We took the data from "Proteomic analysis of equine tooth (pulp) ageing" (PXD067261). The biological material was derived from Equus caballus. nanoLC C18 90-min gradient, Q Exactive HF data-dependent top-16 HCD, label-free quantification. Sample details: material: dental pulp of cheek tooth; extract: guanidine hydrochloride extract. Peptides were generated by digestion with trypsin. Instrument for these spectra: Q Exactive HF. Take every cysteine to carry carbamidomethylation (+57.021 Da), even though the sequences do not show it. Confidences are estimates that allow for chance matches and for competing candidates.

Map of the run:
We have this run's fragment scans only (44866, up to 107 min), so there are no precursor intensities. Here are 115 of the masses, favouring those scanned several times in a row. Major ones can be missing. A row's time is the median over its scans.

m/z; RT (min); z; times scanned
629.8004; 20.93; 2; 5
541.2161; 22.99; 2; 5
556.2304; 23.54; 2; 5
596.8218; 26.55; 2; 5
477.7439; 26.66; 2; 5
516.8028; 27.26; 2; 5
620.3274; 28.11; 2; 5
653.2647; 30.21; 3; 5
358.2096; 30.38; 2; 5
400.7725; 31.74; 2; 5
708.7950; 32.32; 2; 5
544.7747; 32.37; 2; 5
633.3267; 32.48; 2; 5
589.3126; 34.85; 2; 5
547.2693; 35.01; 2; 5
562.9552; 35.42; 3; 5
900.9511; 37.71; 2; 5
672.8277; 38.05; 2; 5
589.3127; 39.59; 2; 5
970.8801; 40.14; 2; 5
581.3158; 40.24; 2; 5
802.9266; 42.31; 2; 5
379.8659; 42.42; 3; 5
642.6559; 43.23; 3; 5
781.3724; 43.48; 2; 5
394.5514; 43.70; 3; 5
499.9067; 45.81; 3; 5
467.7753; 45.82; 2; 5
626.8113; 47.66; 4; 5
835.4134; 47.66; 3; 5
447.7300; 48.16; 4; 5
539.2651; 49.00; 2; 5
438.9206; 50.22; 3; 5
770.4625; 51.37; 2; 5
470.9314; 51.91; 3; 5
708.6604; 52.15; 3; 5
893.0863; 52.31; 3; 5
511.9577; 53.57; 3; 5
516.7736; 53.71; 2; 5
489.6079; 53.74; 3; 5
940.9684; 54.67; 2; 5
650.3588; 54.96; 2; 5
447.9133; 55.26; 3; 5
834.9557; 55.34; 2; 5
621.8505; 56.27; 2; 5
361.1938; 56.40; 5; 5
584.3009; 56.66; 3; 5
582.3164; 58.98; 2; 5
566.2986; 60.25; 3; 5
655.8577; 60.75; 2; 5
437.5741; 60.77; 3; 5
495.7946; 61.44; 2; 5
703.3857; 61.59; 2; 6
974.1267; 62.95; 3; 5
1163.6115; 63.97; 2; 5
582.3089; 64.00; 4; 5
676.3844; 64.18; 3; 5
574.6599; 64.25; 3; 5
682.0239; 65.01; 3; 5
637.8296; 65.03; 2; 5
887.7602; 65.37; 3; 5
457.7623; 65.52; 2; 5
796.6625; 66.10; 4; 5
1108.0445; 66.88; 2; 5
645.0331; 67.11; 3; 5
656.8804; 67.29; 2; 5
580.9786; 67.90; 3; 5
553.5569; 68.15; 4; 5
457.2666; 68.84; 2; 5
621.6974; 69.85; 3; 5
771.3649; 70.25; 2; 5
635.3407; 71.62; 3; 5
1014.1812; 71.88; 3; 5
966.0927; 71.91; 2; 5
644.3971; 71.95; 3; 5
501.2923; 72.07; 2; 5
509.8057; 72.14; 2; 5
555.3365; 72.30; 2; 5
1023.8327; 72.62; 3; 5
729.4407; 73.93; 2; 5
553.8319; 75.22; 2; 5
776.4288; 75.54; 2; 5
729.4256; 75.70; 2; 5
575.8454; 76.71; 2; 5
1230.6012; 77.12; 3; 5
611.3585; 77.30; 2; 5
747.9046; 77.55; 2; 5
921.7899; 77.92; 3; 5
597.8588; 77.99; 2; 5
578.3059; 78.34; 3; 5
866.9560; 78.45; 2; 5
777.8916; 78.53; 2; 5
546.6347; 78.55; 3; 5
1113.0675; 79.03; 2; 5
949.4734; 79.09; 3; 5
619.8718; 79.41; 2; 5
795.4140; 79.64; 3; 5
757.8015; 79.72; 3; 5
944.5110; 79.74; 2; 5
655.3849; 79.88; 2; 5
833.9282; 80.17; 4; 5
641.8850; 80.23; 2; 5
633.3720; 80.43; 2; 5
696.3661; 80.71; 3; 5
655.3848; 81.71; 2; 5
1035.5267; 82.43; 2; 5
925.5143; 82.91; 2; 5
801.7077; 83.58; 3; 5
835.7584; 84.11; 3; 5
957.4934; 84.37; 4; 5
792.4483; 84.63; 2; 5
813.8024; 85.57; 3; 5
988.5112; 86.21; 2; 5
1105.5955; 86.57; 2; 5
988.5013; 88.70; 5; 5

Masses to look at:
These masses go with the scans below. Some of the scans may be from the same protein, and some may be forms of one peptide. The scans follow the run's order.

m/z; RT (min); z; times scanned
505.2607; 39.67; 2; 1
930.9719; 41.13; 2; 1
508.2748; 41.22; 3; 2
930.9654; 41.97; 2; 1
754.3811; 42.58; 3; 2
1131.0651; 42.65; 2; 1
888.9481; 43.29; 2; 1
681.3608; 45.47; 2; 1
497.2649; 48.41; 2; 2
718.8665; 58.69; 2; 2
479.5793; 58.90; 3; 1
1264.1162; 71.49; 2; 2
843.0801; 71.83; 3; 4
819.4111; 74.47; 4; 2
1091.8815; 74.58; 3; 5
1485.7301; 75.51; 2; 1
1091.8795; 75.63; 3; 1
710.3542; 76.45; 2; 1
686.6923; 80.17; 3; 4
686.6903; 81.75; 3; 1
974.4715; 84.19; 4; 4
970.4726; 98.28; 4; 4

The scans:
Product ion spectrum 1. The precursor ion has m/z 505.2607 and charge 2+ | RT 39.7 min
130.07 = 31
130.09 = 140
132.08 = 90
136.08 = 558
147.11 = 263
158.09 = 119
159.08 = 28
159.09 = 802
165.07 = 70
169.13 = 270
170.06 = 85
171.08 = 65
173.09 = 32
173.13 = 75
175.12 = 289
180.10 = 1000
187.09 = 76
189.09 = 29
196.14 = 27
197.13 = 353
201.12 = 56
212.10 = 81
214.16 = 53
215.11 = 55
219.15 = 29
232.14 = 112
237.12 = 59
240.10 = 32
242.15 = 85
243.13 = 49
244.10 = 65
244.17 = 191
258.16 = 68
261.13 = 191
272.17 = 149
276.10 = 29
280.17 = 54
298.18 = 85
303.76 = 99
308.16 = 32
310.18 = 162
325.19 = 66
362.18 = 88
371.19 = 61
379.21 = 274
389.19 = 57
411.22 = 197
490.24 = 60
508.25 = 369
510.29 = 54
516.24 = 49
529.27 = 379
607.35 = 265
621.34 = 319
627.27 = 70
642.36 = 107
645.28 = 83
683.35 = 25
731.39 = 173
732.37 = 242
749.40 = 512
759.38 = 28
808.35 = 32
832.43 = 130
Possible sequences:
  LM[Oxidation]QLEFGR [99%]
From: Collagen alpha-3(VI) chain (COL6A3, A0A5F5PTP6)
Identified fragments: {"y1-NH3": 158.09, "y1": 175.12, "b2-CH4SO": 197.13, "y2-NH3": 215.11, "y2": 232.14, "b2": 261.13, "b3-CH4SO": 325.19, "y3-NH3": 362.18, "int(QLE)": 371.19, "y3": 379.21, "b3": 389.19, "y4-H2O": 490.24, "y4": 508.25, "y5": 621.34, "y6-H2O": 731.39, "y6-NH3": 732.37, "y6": 749.40, "y7-CH4SO": 832.43}

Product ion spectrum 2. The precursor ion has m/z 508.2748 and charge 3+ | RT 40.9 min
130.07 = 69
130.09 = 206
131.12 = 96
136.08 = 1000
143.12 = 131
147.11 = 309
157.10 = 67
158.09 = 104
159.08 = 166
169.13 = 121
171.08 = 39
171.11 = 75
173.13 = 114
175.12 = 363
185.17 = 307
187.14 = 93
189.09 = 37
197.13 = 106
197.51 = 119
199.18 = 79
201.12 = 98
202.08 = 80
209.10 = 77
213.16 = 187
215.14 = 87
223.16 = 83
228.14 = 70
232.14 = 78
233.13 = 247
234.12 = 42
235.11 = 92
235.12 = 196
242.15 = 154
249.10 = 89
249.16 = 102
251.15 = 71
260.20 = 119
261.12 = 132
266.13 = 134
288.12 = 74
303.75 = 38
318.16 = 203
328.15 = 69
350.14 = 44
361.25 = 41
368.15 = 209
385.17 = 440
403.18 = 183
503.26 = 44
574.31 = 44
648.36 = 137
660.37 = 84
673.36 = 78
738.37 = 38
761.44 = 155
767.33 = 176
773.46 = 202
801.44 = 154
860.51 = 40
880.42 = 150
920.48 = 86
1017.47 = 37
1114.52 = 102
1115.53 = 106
Possible sequences:
  HQHPYVLTADTLK [99%]
From: Collagen alpha-3(VI) chain (COL6A3, A0A5F5PTP6)
Identified fragments: {"y1-NH3": 130.09, "imm Y": 136.08, "y1": 147.11, "b2-NH3": 249.10, "y2": 260.20, "b2": 266.13, "int(TAD)": 288.12, "y3": 361.25, "b3-H2O": 385.17, "b3": 403.18, "y6": 648.36, "y7": 761.44, "y8": 860.51}

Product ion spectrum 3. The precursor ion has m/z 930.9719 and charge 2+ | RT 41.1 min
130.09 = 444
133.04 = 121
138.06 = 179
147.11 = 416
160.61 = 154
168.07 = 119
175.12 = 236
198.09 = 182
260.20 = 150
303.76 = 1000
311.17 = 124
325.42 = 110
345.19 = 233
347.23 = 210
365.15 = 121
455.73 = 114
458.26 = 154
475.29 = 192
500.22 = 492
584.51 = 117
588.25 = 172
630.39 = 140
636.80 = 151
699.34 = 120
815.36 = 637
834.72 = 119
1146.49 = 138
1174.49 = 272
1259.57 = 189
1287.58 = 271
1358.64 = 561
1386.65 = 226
Possible sequences:
  GNRGDSIDQCALVQSIK [99%]
From: Collagen alpha-3(VI) chain (COL6A3, A0A5F5PTP6)
Identified fragments: {"y1-NH3": 130.09, "imm C(cam)": 133.04, "y1": 147.11, "y2": 260.20, "y3": 347.23, "y4-NH3": 458.26, "y4": 475.29, "b5": 500.22, "b8": 815.36, "b11": 1174.49, "b12": 1287.58, "a13": 1358.64, "b13": 1386.65}

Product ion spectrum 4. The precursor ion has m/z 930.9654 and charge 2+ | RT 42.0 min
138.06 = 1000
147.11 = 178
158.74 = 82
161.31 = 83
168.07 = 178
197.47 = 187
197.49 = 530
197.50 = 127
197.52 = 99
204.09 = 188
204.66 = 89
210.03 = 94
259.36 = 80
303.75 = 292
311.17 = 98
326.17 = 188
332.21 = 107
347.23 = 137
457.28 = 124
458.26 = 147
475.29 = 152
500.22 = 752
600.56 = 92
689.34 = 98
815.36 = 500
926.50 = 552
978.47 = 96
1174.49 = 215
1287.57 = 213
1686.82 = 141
Same precursor as scan 3. Shared peaks include scan 3's b5, b8, b11, b12, y1, y3 and y4.
Possible sequences:
  GNRGDSIDQCALVQSIK [90%]
From: Collagen alpha-3(VI) chain (COL6A3, A0A5F5PTP6)
Identified fragments: {"y1": 147.11, "y3": 347.23, "y4-H2O": 457.28, "y4-NH3": 458.26, "y4": 475.29, "b5": 500.22, "b8": 815.36, "b11": 1174.49, "b12": 1287.57}

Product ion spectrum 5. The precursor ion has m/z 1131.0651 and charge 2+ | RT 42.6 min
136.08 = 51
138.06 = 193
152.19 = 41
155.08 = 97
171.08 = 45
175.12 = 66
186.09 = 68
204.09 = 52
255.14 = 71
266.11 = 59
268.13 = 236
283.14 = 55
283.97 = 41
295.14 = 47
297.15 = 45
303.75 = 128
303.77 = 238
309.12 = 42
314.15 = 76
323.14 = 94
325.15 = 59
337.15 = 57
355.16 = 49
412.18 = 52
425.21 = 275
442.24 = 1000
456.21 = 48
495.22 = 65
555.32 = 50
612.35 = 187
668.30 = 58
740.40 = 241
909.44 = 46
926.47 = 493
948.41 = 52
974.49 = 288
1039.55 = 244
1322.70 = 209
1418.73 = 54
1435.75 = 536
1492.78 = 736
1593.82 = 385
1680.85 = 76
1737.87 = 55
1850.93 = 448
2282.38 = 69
Possible sequences:
  GAQGPP[Oxidation]GSTGP[Oxidation]P[Oxidation]GLIGEQGIP[Oxidation]GPR [70%]
From: Collagen alpha-3(VI) chain (COL6A3, A0A5F5PTP6), if the peptide is right
Identified fragments: {"int(GP)": 155.08, "int(P[Oxidation]G)": 171.08, "y1": 175.12, "int(QG)": 186.09, "y2-NH3": 255.14, "int(GPP[Oxidation])": 268.13, "int(QGP)": 283.14, "b4": 314.15, "int(GPP[Oxidation]G)": 325.15, "int(PP[Oxidation]GS)": 355.16, "y4-NH3": 425.21, "y4": 442.24, "int(PP[Oxidation]GST)": 456.21, "y5": 555.32, "y6": 612.35, "b8": 668.30, "y7": 740.40, "y9-NH3": 909.44, "y9": 926.47, "y20 2+": 974.49, "y10": 1039.55, "y13": 1322.70, "y14-NH3": 1418.73, "y14": 1435.75, "y15": 1492.78, "y16": 1593.82, "y17": 1680.85, "y18": 1737.87, "y19": 1850.93}

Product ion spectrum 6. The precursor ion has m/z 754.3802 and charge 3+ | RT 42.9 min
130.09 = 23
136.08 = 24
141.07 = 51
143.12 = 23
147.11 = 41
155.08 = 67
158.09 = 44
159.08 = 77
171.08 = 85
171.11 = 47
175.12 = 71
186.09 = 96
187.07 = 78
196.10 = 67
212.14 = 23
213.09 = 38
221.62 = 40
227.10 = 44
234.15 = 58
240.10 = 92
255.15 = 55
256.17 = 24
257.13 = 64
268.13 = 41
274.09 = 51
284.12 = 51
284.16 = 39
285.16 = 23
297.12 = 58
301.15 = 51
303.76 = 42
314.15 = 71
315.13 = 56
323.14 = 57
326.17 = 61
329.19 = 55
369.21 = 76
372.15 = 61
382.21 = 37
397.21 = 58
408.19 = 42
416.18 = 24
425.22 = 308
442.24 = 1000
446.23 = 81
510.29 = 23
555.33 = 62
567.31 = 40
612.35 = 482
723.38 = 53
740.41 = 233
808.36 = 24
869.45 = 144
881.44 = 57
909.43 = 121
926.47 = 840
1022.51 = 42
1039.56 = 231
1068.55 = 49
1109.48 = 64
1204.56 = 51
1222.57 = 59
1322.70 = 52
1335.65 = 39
Possible sequences:
  GAQGPP[Oxidation]GSTGP[Oxidation]P[Oxidation]GLIGEQGIP[Oxidation]GPR [60%]
From: Collagen alpha-3(VI) chain (COL6A3, A0A5F5PTP6), if the peptide is right
Identified fragments: {"int(TG-H2O)": 141.07, "int(GL-CO)": 143.12, "int(GP)": 155.08, "y1-NH3": 158.09, "int(TG)": 159.08, "int(P[Oxidation]G)": 171.08, "int(GL)": 171.11, "y1": 175.12, "int(QG)": 186.09, "int(GE)": 187.07, "y4 2+": 221.62, "int(P[Oxidation]P[Oxidation])": 227.10, "b3-NH3": 240.10, "y2-NH3": 255.15, "b3": 257.13, "int(GPP[Oxidation])": 268.13, "int(GP[Oxidation]P[Oxidation])": 284.12, "int(P[Oxidation]GL)": 284.16, "b4-NH3": 297.12, "b4": 314.15, "int(GEQ)": 315.13, "y3": 329.19, "int(GEQG)": 372.15, "int(P[Oxidation]P[Oxidation]GL)": 397.21, "int(P[Oxidation]GSTG)": 416.18, "y4-NH3": 425.22, "y4": 442.24, "int(P[Oxidation]P[Oxidation]GLI)": 510.29, "y5": 555.33, "int(P[Oxidation]P[Oxidation]GLIG)": 567.31, "y6": 612.35, "y7-NH3": 723.38, "y7": 740.41, "b10-H2O": 808.36, "y8": 869.45, "y9": 926.47, "y10": 1039.56, "b13": 1109.48, "b14-H2O": 1204.56, "b14": 1222.57, "y13": 1322.70, "b15": 1335.65}

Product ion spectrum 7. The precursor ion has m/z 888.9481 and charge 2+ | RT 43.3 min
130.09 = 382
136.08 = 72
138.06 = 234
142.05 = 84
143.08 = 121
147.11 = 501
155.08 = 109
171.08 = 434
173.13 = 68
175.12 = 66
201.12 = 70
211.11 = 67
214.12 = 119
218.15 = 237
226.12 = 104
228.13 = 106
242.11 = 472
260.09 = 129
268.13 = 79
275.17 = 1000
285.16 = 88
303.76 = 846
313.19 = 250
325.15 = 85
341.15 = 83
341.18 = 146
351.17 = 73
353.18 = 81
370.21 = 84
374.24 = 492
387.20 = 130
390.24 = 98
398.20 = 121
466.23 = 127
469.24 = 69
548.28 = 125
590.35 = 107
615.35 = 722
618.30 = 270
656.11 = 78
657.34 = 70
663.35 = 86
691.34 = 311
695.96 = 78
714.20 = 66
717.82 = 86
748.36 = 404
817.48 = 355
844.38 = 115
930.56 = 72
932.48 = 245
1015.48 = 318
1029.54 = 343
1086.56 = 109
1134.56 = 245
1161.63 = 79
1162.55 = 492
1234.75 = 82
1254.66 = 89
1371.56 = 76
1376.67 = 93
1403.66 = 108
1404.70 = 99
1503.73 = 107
Possible sequences:
  GDSIDQCALVQSIKDK [90%]
From: Collagen alpha-3(VI) chain (COL6A3, A0A5F5PTP6)
Identified fragments: {"y1-NH3": 130.09, "y1": 147.11, "b3": 260.09, "y3": 390.24, "y5": 590.35, "y7": 817.48, "y8": 930.56, "y10": 1161.63}

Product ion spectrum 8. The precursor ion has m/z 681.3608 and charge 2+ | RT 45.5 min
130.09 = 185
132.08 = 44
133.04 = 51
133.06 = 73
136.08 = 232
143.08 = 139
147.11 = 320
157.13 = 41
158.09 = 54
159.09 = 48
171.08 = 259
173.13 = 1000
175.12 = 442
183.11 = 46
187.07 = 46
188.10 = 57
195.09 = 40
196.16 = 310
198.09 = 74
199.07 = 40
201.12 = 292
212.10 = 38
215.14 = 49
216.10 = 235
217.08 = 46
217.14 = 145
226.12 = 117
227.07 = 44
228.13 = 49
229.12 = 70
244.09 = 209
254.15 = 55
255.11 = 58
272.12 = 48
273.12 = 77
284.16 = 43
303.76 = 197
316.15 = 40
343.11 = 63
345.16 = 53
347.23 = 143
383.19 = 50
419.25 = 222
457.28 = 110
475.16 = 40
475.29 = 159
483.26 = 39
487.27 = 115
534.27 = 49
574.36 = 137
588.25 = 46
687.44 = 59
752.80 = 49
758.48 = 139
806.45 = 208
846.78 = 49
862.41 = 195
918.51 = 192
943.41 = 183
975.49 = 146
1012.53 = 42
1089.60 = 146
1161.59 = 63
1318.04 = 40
Relative to scan 4, this peptide measures about 499.21 Da lighter. Shared peaks include that scan's y1, y3 and y4. Moved by the same mass: scan 4's b8 to 316.15 (b3 here).
Possible sequences:
  SIDQCALVQSIK [99%]
From: Collagen alpha-3(VI) chain (COL6A3, A0A5F5PTP6)
Identified fragments: {"y1-NH3": 130.09, "imm C(cam)": 133.04, "y1": 147.11, "a2": 173.13, "b2-H2O": 183.11, "b2": 201.12, "b3": 316.15, "int(CAL)": 345.16, "y3": 347.23, "y4-H2O": 457.28, "int(DQCA)": 475.16, "y4": 475.29, "y5": 574.36, "y6": 687.44, "y7": 758.48, "y8": 918.51, "y10": 1161.59}

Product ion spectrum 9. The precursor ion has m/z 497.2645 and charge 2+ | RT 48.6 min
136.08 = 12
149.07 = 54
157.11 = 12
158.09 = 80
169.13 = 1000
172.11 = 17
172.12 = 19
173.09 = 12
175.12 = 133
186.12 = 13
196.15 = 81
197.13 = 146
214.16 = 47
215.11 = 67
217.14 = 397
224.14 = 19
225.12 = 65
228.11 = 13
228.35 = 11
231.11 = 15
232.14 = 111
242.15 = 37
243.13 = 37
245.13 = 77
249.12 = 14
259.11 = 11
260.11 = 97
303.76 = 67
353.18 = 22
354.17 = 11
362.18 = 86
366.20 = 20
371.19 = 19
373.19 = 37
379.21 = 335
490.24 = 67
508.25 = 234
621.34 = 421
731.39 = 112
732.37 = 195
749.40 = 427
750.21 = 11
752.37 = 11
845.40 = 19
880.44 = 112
Relative to scan 1, this peptide measures about 15.99 Da lighter. Recurring here: scan 1's y1, y2, y3, y4, y5 and y6. Moved by the same mass: scan 1's b2 to 245.13, b3 to 373.19.
Possible sequences:
  LMQLEFGR [99%]
From: Collagen alpha-3(VI) chain (COL6A3, A0A5F5PTP6)
Identified fragments: {"y1-H2O": 157.11, "y1-NH3": 158.09, "y1": 175.12, "int(QL-CO)": 214.16, "y2-NH3": 215.11, "a2": 217.14, "int(LE-H2O)": 225.12, "y2": 232.14, "int(QL)": 242.15, "int(LE)": 243.13, "b2": 245.13, "int(MQ)": 260.11, "int(QLE-H2O)": 353.18, "y3-NH3": 362.18, "y6-H2O 2+": 366.20, "int(QLE)": 371.19, "b3": 373.19, "y3": 379.21, "y4-H2O": 490.24, "y4": 508.25, "y5": 621.34, "y6-H2O": 731.39, "y6-NH3": 732.37, "y6": 749.40, "y7": 880.44}

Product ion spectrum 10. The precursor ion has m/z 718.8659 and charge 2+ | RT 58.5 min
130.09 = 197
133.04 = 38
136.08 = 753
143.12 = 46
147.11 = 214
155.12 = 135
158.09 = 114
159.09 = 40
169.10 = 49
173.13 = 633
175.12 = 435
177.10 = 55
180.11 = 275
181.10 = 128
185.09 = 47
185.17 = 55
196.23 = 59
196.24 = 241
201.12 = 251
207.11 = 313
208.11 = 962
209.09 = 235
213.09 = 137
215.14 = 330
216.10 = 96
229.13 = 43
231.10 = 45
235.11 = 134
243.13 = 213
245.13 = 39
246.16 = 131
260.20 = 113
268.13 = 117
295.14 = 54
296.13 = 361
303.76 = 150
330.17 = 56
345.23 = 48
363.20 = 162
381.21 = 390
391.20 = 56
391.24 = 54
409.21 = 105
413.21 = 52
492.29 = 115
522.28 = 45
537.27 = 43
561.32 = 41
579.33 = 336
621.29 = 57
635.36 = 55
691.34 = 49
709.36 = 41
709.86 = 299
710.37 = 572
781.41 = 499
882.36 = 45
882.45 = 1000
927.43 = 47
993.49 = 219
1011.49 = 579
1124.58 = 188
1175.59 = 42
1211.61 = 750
Possible sequences:
  QPSLETAMSFVAR [99%]
From: Collagen alpha-3(VI) chain (COL6A3, A0A5F5PTP6)
Identified fragments: {"y1-NH3": 158.09, "int(SL-CO)": 173.13, "y1": 175.12, "int(PS)": 185.09, "int(SL)": 201.12, "int(SF-CO)": 207.11, "b2-H2O": 208.11, "b2-NH3": 209.09, "int(ET-H2O)": 213.09, "int(LE-CO)": 215.14, "y2-NH3": 229.13, "int(ET)": 231.10, "int(SF)": 235.11, "int(LE)": 243.13, "y2": 246.16, "b3-H2O": 295.14, "b3-NH3": 296.13, "int(SLE)": 330.17, "y3": 345.23, "b4-NH3": 409.21, "y4": 492.29, "b5-H2O": 537.27, "y5-H2O": 561.32, "y5": 579.33, "b7-H2O": 709.36, "precursor-H2O 2+": 709.86, "y6": 710.37, "y7": 781.41, "y8": 882.45, "b9-H2O": 927.43, "y9-H2O": 993.49, "y9": 1011.49, "y10": 1124.58, "y11": 1211.61}

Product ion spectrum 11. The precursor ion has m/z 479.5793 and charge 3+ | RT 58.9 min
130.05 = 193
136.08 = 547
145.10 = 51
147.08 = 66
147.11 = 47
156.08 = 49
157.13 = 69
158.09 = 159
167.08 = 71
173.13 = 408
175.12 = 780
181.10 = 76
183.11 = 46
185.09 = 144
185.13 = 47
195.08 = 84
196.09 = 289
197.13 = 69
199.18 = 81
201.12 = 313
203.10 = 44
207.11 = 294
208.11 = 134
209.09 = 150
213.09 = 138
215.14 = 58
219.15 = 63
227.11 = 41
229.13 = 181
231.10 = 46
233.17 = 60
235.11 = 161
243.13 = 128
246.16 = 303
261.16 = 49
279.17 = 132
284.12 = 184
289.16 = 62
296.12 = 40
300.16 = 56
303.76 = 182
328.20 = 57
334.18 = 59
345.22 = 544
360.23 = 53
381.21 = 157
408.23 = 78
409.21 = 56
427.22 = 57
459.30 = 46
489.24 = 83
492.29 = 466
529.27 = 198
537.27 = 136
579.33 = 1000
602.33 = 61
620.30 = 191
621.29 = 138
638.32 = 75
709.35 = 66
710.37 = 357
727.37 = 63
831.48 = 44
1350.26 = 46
Same neutral mass as scan 10, at another charge and at about the same time. Recurring here: that scan's y1, y2, y3, y4, y5 and y6.
Possible sequences:
  QPSLETAMSFVAR [99%]
From: Collagen alpha-3(VI) chain (COL6A3, A0A5F5PTP6)
Identified fragments: {"y1-NH3": 158.09, "int(PS-H2O)": 167.08, "int(SL-CO)": 173.13, "y1": 175.12, "int(SL-H2O)": 183.11, "int(PS)": 185.09, "int(SL)": 201.12, "int(ET-CO)": 203.10, "int(SF-CO)": 207.11, "b2-H2O": 208.11, "b2-NH3": 209.09, "int(ET-H2O)": 213.09, "int(LE-CO)": 215.14, "y2-NH3": 229.13, "int(ET)": 231.10, "int(SF)": 235.11, "int(LE)": 243.13, "y2": 246.16, "b3-NH3": 296.12, "y3-NH3": 328.20, "int(SFV)": 334.18, "y3": 345.22, "b4-H2O": 408.23, "b4-NH3": 409.21, "int(PSLE)": 427.22, "y4": 492.29, "b5-H2O": 537.27, "y5": 579.33, "b6-H2O": 638.32, "b7-H2O": 709.35, "y6": 710.37, "b7": 727.37}

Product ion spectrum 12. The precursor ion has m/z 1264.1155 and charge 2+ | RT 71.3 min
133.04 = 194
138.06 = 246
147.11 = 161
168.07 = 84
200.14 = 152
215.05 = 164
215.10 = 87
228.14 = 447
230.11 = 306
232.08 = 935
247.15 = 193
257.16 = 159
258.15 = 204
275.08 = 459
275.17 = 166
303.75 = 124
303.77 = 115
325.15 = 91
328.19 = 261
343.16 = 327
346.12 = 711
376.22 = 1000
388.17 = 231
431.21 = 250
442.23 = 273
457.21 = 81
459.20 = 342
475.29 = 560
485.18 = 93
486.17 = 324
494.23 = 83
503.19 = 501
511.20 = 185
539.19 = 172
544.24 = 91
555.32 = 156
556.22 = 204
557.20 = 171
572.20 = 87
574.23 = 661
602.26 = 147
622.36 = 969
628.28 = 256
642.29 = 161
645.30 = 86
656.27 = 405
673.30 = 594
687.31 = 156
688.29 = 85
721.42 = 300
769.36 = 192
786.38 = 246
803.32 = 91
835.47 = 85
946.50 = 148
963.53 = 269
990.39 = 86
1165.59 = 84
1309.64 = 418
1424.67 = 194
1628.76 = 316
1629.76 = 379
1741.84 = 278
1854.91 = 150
Possible sequences:
  ACNLDVILGFDGSSDQNVFVTQK [99%]
From: Collagen alpha-3(VI) chain (COL6A3, A0A5F5PTP6)
Identified fragments: {"imm C(cam)": 133.04, "y1": 147.11, "int(NL-CO)": 200.14, "int(DV)": 215.10, "int(NL)": 228.14, "int(TQ)": 230.11, "b2": 232.08, "int(VF)": 247.15, "y2-H2O": 257.16, "y2-NH3": 258.15, "int(CN)": 275.08, "y2": 275.17, "int(LDV)": 328.19, "int(NLD)": 343.16, "b3": 346.12, "y3": 376.22, "int(CNL)": 388.17, "a4": 431.21, "int(NLDV)": 442.23, "int(DQNV)": 457.21, "b4": 459.20, "y4": 475.29, "int(CNLD)": 503.19, "b5-H2O": 556.22, "b5-NH3": 557.20, "b5": 574.23, "y5": 622.36, "a6": 645.30, "b6-NH3": 656.27, "b6": 673.30, "y6": 721.42, "b7-NH3": 769.36, "b7": 786.38, "y7": 835.47, "y8-NH3": 946.50, "y8": 963.53, "y10": 1165.59, "y12": 1309.64, "y13": 1424.67, "y15": 1628.76, "y15 13C": 1629.76, "y16": 1741.84, "y17": 1854.91}

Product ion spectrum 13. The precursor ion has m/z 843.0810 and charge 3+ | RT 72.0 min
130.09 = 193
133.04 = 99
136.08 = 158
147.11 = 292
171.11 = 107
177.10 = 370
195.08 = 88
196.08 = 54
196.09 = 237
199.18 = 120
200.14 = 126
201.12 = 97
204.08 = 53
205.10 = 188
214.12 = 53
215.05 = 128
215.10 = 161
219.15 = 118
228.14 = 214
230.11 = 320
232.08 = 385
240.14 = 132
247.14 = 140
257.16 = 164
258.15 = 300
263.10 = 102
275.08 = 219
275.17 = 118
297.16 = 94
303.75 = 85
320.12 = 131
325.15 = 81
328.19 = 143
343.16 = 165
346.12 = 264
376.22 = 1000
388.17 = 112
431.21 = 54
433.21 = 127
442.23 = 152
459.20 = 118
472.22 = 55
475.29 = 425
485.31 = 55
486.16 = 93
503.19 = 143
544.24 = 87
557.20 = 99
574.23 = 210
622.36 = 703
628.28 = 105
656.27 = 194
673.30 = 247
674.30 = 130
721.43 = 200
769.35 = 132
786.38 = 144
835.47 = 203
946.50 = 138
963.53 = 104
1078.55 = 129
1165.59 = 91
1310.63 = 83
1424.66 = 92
Same neutral mass as scan 12, at another charge. The peaks in common include scan 12's y3, y4, y5, y6, y7, y8, y10 and y13.
Possible sequences:
  ACNLDVILGFDGSSDQNVFVTQK [99%]
From: Collagen alpha-3(VI) chain (COL6A3, A0A5F5PTP6)
Identified fragments: {"y1-NH3": 130.09, "imm C(cam)": 133.04, "y1": 147.11, "int(LG)": 171.11, "int(GF-CO)": 177.10, "int(NL-CO)": 200.14, "int(VT)": 201.12, "a2": 204.08, "int(GF)": 205.10, "int(NV)": 214.12, "int(DV)": 215.10, "int(VF-CO)": 219.15, "int(NL)": 228.14, "int(TQ)": 230.11, "b2": 232.08, "int(VF)": 247.14, "y2-H2O": 257.16, "y2-NH3": 258.15, "int(FD)": 263.10, "int(CN)": 275.08, "y2": 275.17, "int(GFD)": 320.12, "int(LDV)": 328.19, "int(NLD)": 343.16, "b3": 346.12, "y3": 376.22, "int(CNL)": 388.17, "a4": 431.21, "int(LGFD)": 433.21, "int(NLDV)": 442.23, "b4": 459.20, "y4": 475.29, "int(CNLD)": 503.19, "b5-NH3": 557.20, "b5": 574.23, "y5": 622.36, "b6-NH3": 656.27, "b6": 673.30, "y6": 721.43, "b7-NH3": 769.35, "b7": 786.38, "y7": 835.47, "y8-NH3": 946.50, "y8": 963.53, "y9": 1078.55, "y10": 1165.59, "y13": 1424.66}

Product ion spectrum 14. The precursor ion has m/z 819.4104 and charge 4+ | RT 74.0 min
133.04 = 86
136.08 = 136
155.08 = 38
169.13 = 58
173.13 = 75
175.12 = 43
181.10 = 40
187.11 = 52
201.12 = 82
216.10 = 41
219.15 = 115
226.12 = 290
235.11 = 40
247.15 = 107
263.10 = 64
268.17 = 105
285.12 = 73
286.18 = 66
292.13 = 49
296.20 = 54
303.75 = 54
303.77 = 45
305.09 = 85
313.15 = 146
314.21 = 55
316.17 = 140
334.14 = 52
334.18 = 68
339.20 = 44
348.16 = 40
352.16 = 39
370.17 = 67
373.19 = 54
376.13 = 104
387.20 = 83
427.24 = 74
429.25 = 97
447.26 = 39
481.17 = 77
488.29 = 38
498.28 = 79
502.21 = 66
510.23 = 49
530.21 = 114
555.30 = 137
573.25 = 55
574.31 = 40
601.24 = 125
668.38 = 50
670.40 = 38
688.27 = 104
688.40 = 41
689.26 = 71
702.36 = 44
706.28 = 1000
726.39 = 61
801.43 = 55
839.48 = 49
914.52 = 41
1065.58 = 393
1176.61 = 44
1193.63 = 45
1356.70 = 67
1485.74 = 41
Possible sequences:
  VSVVANTPSGPVEAFDFAEYQPELFEKFR as its M+1 isotope [60%]
  VSVVAN[Deamidated]TPSGPVEAFDFAEYQPELFEKFR [30%]
Either deamidation, or the instrument picked a heavier isotope.
From: Collagen alpha-3(VI) chain (COL6A3, A0A5F5PTP6)
Identified fragments (best match): {"imm Y": 136.08, "y1": 175.12, "b2": 187.11, "b3-H2O": 268.17, "b3": 286.18, "y5": 726.39, "y6": 839.48, "y8": 1065.58, "y9-NH3": 1176.61, "y9": 1193.63, "y10": 1356.70, "y11": 1485.74}

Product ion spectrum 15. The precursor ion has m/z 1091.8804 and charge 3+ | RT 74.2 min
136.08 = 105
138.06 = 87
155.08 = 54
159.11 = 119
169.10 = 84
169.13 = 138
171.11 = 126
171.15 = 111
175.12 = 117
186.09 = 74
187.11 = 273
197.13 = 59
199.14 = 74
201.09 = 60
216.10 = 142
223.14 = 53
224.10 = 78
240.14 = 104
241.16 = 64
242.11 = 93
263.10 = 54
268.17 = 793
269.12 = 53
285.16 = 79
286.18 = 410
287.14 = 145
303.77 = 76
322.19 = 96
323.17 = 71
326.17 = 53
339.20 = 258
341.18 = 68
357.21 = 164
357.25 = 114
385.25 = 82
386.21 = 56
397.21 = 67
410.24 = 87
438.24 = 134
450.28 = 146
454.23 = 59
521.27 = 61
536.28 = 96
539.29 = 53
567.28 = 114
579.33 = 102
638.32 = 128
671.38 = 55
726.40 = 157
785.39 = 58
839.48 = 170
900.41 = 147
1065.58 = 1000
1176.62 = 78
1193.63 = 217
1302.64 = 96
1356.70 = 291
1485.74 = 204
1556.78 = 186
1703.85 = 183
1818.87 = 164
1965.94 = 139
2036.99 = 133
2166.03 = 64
Possible sequences:
  VSVVANTPSGPVEAFDFAEYQPELFEKFR [99%]
From: Collagen alpha-3(VI) chain (COL6A3, A0A5F5PTP6)
Identified fragments: {"imm Y": 136.08, "int(GP)": 155.08, "a2": 159.11, "b2-H2O": 169.10, "int(PV-CO)": 169.13, "int(VA)": 171.11, "int(VV-CO)": 171.15, "y1": 175.12, "int(AN)": 186.09, "b2": 187.11, "int(PV)": 197.13, "int(VV)": 199.14, "int(EA)": 201.09, "int(NT)": 216.10, "int(PSG-H2O)": 224.10, "int(PSG)": 242.11, "int(FD)": 263.10, "b3-H2O": 268.17, "int(ANT-H2O)": 269.12, "int(VAN)": 285.16, "b3": 286.18, "int(ANT)": 287.14, "y2": 322.19, "int(PVE)": 326.17, "int(SGPV)": 341.18, "int(SVVA)": 357.21, "a4": 357.25, "b4": 385.25, "int(VANT)": 386.21, "int(PVEA)": 397.21, "int(PSGPV)": 438.24, "y3": 450.28, "int(PSGPVE)": 567.28, "y4": 579.33, "b7": 671.38, "y5": 726.40, "y6": 839.48, "y8": 1065.58, "y9-NH3": 1176.62, "y9": 1193.63, "y10": 1356.70, "y11": 1485.74, "y12": 1556.78, "y13": 1703.85, "y14": 1818.87, "y15": 1965.94, "y16": 2036.99, "y17": 2166.03}

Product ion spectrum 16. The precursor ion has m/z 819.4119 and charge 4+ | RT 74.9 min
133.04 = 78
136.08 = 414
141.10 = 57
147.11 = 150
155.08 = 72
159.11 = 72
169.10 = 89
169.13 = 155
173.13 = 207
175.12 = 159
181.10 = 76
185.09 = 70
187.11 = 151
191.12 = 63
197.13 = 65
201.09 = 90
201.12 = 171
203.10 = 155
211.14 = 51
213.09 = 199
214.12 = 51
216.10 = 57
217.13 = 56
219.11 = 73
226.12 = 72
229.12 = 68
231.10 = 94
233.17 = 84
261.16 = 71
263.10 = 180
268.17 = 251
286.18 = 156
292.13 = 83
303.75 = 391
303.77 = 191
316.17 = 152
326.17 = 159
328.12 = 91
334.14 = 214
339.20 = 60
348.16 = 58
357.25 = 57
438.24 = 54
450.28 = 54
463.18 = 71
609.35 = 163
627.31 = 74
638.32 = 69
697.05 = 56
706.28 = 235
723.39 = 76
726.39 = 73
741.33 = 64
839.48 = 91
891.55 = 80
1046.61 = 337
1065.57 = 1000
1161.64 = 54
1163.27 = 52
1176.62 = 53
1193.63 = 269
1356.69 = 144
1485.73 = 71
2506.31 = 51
Possible sequences:
  VSVVANTPSGPVEAFDFAEYQPELFEKFR as its M+1 isotope [85%]
From: Collagen alpha-3(VI) chain (COL6A3, A0A5F5PTP6)
Identified fragments: {"imm Y": 136.08, "a2": 159.11, "b2-H2O": 169.10, "y1": 175.12, "b2": 187.11, "y3-NH3 2+": 217.13, "b3-H2O": 268.17, "b3": 286.18, "int(PVE)": 326.17, "int(AFD)": 334.14, "int(EAF)": 348.16, "int(PSGPV)": 438.24, "y3": 450.28, "int(EAFD)": 463.18, "y5": 726.39, "y6": 839.48, "y8": 1065.57, "y9": 1193.63, "y10": 1356.69, "y11": 1485.73}

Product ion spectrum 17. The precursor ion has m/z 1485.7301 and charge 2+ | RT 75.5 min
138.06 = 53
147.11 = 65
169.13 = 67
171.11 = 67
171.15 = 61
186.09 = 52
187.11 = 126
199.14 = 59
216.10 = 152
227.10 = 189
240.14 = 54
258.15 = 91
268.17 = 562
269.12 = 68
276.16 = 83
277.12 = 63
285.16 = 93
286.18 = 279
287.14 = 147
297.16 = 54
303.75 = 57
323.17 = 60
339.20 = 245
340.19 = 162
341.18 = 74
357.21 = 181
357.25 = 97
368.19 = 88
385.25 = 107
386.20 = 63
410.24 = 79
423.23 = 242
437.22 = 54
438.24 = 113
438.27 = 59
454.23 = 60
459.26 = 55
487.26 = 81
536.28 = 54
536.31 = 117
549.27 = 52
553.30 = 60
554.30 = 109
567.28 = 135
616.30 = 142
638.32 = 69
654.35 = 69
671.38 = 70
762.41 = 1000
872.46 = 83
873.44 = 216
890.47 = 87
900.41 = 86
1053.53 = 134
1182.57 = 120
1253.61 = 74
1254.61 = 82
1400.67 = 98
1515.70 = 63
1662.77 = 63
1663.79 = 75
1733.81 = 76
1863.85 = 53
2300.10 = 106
Compared with scan 15, the neutral mass is about 303.17 Da lighter. Shared peaks include scan 15's b2, b3, b4 and b7. Moved by the same mass: that scan's y3 to 147.11 (y1 here), y4 to 276.16 (y2 here), y5 to 423.23 (y3 here), y6 to 536.31 (y4 here), y8 to 762.41 (y6 here).
Possible sequences:
  VSVVANTPSGPVEAFDFAEYQPELFEK [99%]
From: Collagen alpha-3(VI) chain (COL6A3, A0A5F5PTP6)
Identified fragments: {"y1": 147.11, "int(VA)": 171.11, "int(VV-CO)": 171.15, "int(AN)": 186.09, "b2": 187.11, "int(VV)": 199.14, "int(NT)": 216.10, "int(PE)": 227.10, "y2-H2O": 258.15, "b3-H2O": 268.17, "int(ANT-H2O)": 269.12, "y2": 276.16, "int(FE)": 277.12, "int(VAN)": 285.16, "b3": 286.18, "int(ANT)": 287.14, "int(PEL)": 340.19, "int(SGPV)": 341.18, "int(SVVA)": 357.21, "a4": 357.25, "b4": 385.25, "int(VANT)": 386.20, "y3": 423.23, "int(PSGPV)": 438.24, "b5-H2O": 438.27, "int(PELF)": 487.26, "y4": 536.31, "b6-NH3": 553.30, "int(PSGPVE)": 567.28, "int(PELFE)": 616.30, "b7-NH3": 654.35, "b7": 671.38, "y6": 762.41, "y7-H2O": 872.46, "y7-NH3": 873.44, "y7": 890.47, "y8": 1053.53, "y9": 1182.57, "y10": 1253.61, "y10 13C": 1254.61, "y11": 1400.67, "y12": 1515.70, "y13": 1662.77, "y14": 1733.81, "y20": 2300.10}

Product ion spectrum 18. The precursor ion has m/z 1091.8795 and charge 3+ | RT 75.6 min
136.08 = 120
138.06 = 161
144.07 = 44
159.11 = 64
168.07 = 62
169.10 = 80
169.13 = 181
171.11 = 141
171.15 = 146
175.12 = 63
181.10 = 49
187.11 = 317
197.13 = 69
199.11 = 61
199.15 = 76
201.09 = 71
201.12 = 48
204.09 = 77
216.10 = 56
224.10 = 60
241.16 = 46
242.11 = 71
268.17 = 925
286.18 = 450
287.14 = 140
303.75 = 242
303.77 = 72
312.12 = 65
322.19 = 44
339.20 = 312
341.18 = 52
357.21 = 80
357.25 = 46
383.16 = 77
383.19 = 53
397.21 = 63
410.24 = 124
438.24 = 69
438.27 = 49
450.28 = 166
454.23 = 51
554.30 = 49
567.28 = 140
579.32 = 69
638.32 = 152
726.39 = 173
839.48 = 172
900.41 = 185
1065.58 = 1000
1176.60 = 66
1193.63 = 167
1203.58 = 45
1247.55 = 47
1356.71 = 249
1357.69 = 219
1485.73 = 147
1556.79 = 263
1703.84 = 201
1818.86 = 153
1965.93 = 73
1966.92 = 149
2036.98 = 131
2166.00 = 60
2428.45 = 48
Same precursor as scan 15. Shared peaks include that scan's y10, y11, y12, y13, y14, y15, y16 and y17.
Possible sequences:
  VSVVANTPSGPVEAFDFAEYQPELFEKFR [98%]
From: Collagen alpha-3(VI) chain (COL6A3, A0A5F5PTP6)
Identified fragments: {"imm Y": 136.08, "a2": 159.11, "b2-H2O": 169.10, "int(PV-CO)": 169.13, "int(VA)": 171.11, "int(VV-CO)": 171.15, "y1": 175.12, "int(TP-H2O)": 181.10, "b2": 187.11, "int(PV)": 197.13, "int(TP)": 199.11, "int(VV)": 199.15, "int(EA)": 201.09, "int(NT)": 216.10, "int(PSG-H2O)": 224.10, "int(PSG)": 242.11, "b3-H2O": 268.17, "b3": 286.18, "int(ANT)": 287.14, "y2": 322.19, "int(SGPV)": 341.18, "int(SVVA)": 357.21, "int(GPVE)": 383.19, "int(PVEA)": 397.21, "int(PSGPV)": 438.24, "b5-H2O": 438.27, "y3": 450.28, "int(PSGPVE)": 567.28, "y4": 579.32, "y5": 726.39, "y6": 839.48, "y8": 1065.58, "y9-NH3": 1176.60, "y9": 1193.63, "y10": 1356.71, "y11": 1485.73, "y12": 1556.79, "y13": 1703.84, "y14": 1818.86, "y15": 1965.93, "y15 13C": 1966.92, "y16": 2036.98, "y17": 2166.00}

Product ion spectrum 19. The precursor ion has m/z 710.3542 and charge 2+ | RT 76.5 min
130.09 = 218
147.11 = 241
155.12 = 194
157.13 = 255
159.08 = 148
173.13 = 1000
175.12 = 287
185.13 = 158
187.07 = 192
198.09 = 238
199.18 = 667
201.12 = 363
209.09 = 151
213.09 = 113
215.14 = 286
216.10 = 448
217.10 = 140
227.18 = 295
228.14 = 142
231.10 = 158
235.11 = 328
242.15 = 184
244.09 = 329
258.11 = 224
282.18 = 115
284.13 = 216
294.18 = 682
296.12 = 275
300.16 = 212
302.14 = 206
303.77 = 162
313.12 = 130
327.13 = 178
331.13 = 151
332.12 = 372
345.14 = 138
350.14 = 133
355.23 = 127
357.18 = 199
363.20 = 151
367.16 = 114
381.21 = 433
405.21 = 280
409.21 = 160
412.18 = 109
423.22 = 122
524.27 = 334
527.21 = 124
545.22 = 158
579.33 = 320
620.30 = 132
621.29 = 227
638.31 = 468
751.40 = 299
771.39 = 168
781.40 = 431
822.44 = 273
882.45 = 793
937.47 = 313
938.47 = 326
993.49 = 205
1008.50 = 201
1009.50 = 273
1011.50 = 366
Compared with scan 10, this peptide measures about 17.02 Da lighter. Recurring here: that scan's y1, y5, y7, y8 and y9.
Possible sequences:
  [Gln->pyro-Glu]-QPSLETAMSFVAR [99%]
From: Collagen alpha-3(VI) chain (COL6A3, A0A5F5PTP6)
Identified fragments: {"y1": 175.12, "b2": 209.09, "b3": 296.12, "a4": 381.21, "b4": 409.21, "y5": 579.33, "b6-H2O": 621.29, "y7": 781.40, "y8": 882.45, "y9-H2O": 993.49, "y9": 1011.50}

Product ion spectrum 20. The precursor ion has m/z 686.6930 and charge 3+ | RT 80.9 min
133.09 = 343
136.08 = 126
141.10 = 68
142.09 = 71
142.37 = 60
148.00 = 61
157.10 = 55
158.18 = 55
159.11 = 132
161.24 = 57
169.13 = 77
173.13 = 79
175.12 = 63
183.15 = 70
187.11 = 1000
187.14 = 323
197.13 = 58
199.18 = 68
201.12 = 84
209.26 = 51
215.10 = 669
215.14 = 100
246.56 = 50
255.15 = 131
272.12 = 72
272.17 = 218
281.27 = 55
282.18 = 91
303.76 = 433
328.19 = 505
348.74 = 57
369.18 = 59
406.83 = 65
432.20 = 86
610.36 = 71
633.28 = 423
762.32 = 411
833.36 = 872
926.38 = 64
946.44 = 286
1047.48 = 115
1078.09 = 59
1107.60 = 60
Possible sequences:
  DVLLSVVGDLTIAESNCPR [99%]
From: Collagen alpha-3(VI) chain (COL6A3, A0A5F5PTP6)
Identified fragments: {"int(VG)": 157.10, "int(LS-CO)": 173.13, "y1": 175.12, "a2": 187.11, "int(LT-CO)": 187.14, "int(LT-H2O)": 197.13, "int(LS)": 201.12, "b2": 215.10, "int(LT)": 215.14, "y2-NH3": 255.15, "int(VGD)": 272.12, "y2": 272.17, "b3": 328.19, "y3": 432.20, "y5": 633.28, "y6": 762.32, "y7": 833.36, "y8": 946.44, "y9": 1047.48}

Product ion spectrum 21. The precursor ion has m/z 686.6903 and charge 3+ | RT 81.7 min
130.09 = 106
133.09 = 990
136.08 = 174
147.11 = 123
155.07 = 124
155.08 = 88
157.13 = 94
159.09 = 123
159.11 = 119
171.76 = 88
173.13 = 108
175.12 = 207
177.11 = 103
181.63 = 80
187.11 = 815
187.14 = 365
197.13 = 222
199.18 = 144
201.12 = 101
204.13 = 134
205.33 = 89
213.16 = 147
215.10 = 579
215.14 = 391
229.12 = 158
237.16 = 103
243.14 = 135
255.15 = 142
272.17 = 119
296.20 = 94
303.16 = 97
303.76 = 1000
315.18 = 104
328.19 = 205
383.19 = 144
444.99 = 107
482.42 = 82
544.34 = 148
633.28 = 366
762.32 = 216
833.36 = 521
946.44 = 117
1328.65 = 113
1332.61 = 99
The same precursor as scan 20. The peaks in common include that scan's b2, b3, y1, y2, y5, y6, y7 and y8.
Possible sequences:
  DVLLSVVGDLTIAESNCPR [99%]
From: Collagen alpha-3(VI) chain (COL6A3, A0A5F5PTP6)
Identified fragments: {"y1": 175.12, "a2": 187.11, "b2": 215.10, "y2-NH3": 255.15, "y2": 272.17, "b3": 328.19, "y5": 633.28, "y6": 762.32, "y7": 833.36, "y8": 946.44}

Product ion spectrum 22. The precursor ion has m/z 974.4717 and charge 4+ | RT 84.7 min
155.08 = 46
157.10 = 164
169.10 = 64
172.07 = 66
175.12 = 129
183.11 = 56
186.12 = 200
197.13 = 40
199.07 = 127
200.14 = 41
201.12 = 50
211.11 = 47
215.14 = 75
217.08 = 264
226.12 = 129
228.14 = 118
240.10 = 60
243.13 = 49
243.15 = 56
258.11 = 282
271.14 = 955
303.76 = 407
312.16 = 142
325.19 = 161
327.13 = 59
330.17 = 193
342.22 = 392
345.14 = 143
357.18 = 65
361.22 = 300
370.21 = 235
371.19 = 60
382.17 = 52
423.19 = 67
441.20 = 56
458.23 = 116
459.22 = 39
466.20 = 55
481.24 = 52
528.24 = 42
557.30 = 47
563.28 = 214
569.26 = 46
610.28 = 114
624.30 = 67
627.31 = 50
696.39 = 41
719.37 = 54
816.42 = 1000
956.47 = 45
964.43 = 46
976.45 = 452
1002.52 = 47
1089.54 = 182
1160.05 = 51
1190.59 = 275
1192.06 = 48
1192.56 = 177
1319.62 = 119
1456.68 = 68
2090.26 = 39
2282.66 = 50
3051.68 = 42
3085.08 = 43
Possible sequences:
  VGNVQELSELSEQVLETLHDAM[Oxidation]HETLCPGVSDVSR [90%]
From: Collagen alpha-3(VI) chain (COL6A3, A0A5F5PTP6)
Identified fragments: {"int(PG)": 155.08, "b2": 157.10, "int(GN)": 172.07, "y1": 175.12, "int(LS-H2O)": 183.11, "int(TL-H2O)": 197.13, "int(SE-H2O)": 199.07, "int(VQ-CO)": 200.14, "int(LS)": 201.12, "int(TL)": 215.14, "int(SE)": 217.08, "int(VQ)": 228.14, "int(QE-H2O)": 240.10, "int(EL)": 243.13, "a3": 243.15, "int(QE)": 258.11, "b3": 271.14, "int(ELS-H2O)": 312.16, "int(SEQ-H2O)": 327.13, "int(ELS)": 330.17, "a4": 342.22, "int(SEQ)": 345.14, "int(VQE)": 357.18, "y3": 361.22, "b4": 370.21, "int(QEL)": 371.19, "int(QELS)": 458.23, "y4-NH3": 459.22, "b5-NH3": 481.24, "y5": 563.28, "b6-NH3": 610.28, "b6": 627.31, "y7": 719.37, "y8": 816.42, "b9": 956.47, "y9": 976.45, "y10": 1089.54, "y21-CH4SO 2+": 1160.05, "y11": 1190.59, "y21 2+": 1192.06, "y12": 1319.62, "y13": 1456.68}

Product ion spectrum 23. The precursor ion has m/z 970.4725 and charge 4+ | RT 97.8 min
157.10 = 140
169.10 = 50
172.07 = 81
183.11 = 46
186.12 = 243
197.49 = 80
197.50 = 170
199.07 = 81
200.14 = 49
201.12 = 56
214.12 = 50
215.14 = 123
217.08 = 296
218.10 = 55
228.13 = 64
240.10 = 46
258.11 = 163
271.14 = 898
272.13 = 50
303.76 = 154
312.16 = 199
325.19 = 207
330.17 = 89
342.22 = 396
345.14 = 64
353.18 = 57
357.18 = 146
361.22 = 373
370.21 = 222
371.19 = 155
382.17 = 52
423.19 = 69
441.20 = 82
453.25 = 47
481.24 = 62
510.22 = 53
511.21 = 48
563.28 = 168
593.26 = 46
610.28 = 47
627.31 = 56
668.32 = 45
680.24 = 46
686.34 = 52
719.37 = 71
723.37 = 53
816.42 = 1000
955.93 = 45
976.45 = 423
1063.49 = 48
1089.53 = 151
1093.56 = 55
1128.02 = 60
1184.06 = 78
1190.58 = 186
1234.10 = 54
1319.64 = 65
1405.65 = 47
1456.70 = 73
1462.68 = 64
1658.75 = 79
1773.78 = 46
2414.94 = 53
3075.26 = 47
Compared with scan 22, the neutral mass is about 16.00 Da lighter. Recurring here: that scan's y5, y7, y8, y9, y10, y11, y12 and y13. Shifted by that mass, divided by the ion's charge: scan 22's y21 2+ to 1184.06.
Possible sequences:
  VGNVQELSELSEQVLETLHDAMHETLCPGVSDVSR [99%]
From: Collagen alpha-3(VI) chain (COL6A3, A0A5F5PTP6)
Identified fragments: {"b2": 157.10, "int(GN)": 172.07, "int(LS-H2O)": 183.11, "int(NV-CO)": 186.12, "int(SE-H2O)": 199.07, "int(VQ-CO)": 200.14, "int(LS)": 201.12, "int(NV)": 214.12, "int(TL)": 215.14, "int(SE)": 217.08, "int(VQ)": 228.13, "int(QE-H2O)": 240.10, "int(QE)": 258.11, "b3": 271.14, "int(ELS-H2O)": 312.16, "int(ELS)": 330.17, "a4": 342.22, "int(SEQ)": 345.14, "b4-NH3": 353.18, "int(VQE)": 357.18, "y3": 361.22, "b4": 370.21, "int(QEL)": 371.19, "b5-NH3": 481.24, "y5": 563.28, "b6-NH3": 610.28, "b6": 627.31, "y7": 719.37, "b7-NH3": 723.37, "y8": 816.42, "y17 2+": 955.93, "y9": 976.45, "y10": 1089.53, "y21 2+": 1184.06, "y11": 1190.58, "y12": 1319.64, "y25 2+": 1405.65, "y13": 1456.70, "y15": 1658.75, "y16": 1773.78}

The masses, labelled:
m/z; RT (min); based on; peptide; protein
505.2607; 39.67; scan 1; LM[Oxidation]QLEFGR; COL6A3
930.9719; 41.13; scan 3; GNRGDSIDQCALVQSIK; COL6A3
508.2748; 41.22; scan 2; HQHPYVLTADTLK; COL6A3
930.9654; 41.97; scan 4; GNRGDSIDQCALVQSIK; COL6A3
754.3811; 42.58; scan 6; GAQGPP[Oxidation]GSTGP[Oxidation]P[Oxidation]GLIGEQGIP[Oxidation]GPR (uncertain); COL6A3, if the peptide is right
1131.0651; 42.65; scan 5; GAQGPP[Oxidation]GSTGP[Oxidation]P[Oxidation]GLIGEQGIP[Oxidation]GPR (uncertain); COL6A3, if the peptide is right
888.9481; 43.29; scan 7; GDSIDQCALVQSIKDK; COL6A3
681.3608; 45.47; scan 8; SIDQCALVQSIK; COL6A3
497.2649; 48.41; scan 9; LMQLEFGR; COL6A3
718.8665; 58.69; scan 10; QPSLETAMSFVAR; COL6A3
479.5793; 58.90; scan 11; QPSLETAMSFVAR; COL6A3
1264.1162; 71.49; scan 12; ACNLDVILGFDGSSDQNVFVTQK; COL6A3
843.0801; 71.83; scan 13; ACNLDVILGFDGSSDQNVFVTQK; COL6A3
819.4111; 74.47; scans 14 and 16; VSVVANTPSGPVEAFDFAEYQPELFEKFR as its M+1 isotope; COL6A3
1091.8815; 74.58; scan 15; VSVVANTPSGPVEAFDFAEYQPELFEKFR; COL6A3
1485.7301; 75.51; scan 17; VSVVANTPSGPVEAFDFAEYQPELFEK; COL6A3
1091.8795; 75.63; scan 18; VSVVANTPSGPVEAFDFAEYQPELFEKFR; COL6A3
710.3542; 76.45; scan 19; [Gln->pyro-Glu]-QPSLETAMSFVAR; COL6A3
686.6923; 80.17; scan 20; DVLLSVVGDLTIAESNCPR; COL6A3
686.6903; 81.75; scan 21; DVLLSVVGDLTIAESNCPR; COL6A3
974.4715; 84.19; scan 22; VGNVQELSELSEQVLETLHDAM[Oxidation]HETLCPGVSDVSR; COL6A3
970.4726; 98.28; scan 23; VGNVQELSELSEQVLETLHDAMHETLCPGVSDVSR; COL6A3

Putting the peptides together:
- Scans 1, 2, 3, 4, 7, 8, 9, 10, 11, 12, 13, 14, 15, 16, 17, 18, 19, 20, 21, 22 and 23: 11 peptides of Collagen alpha-3(VI) chain (COL6A3, A0A5F5PTP6). These scans cover residues 1905-1962, 1993-2021, 2025-2037, 2097-2104, 2474-2492, 2529-2547 and 2590-2602 of its 3273 residues. Scans 5 and 6 may belong here too.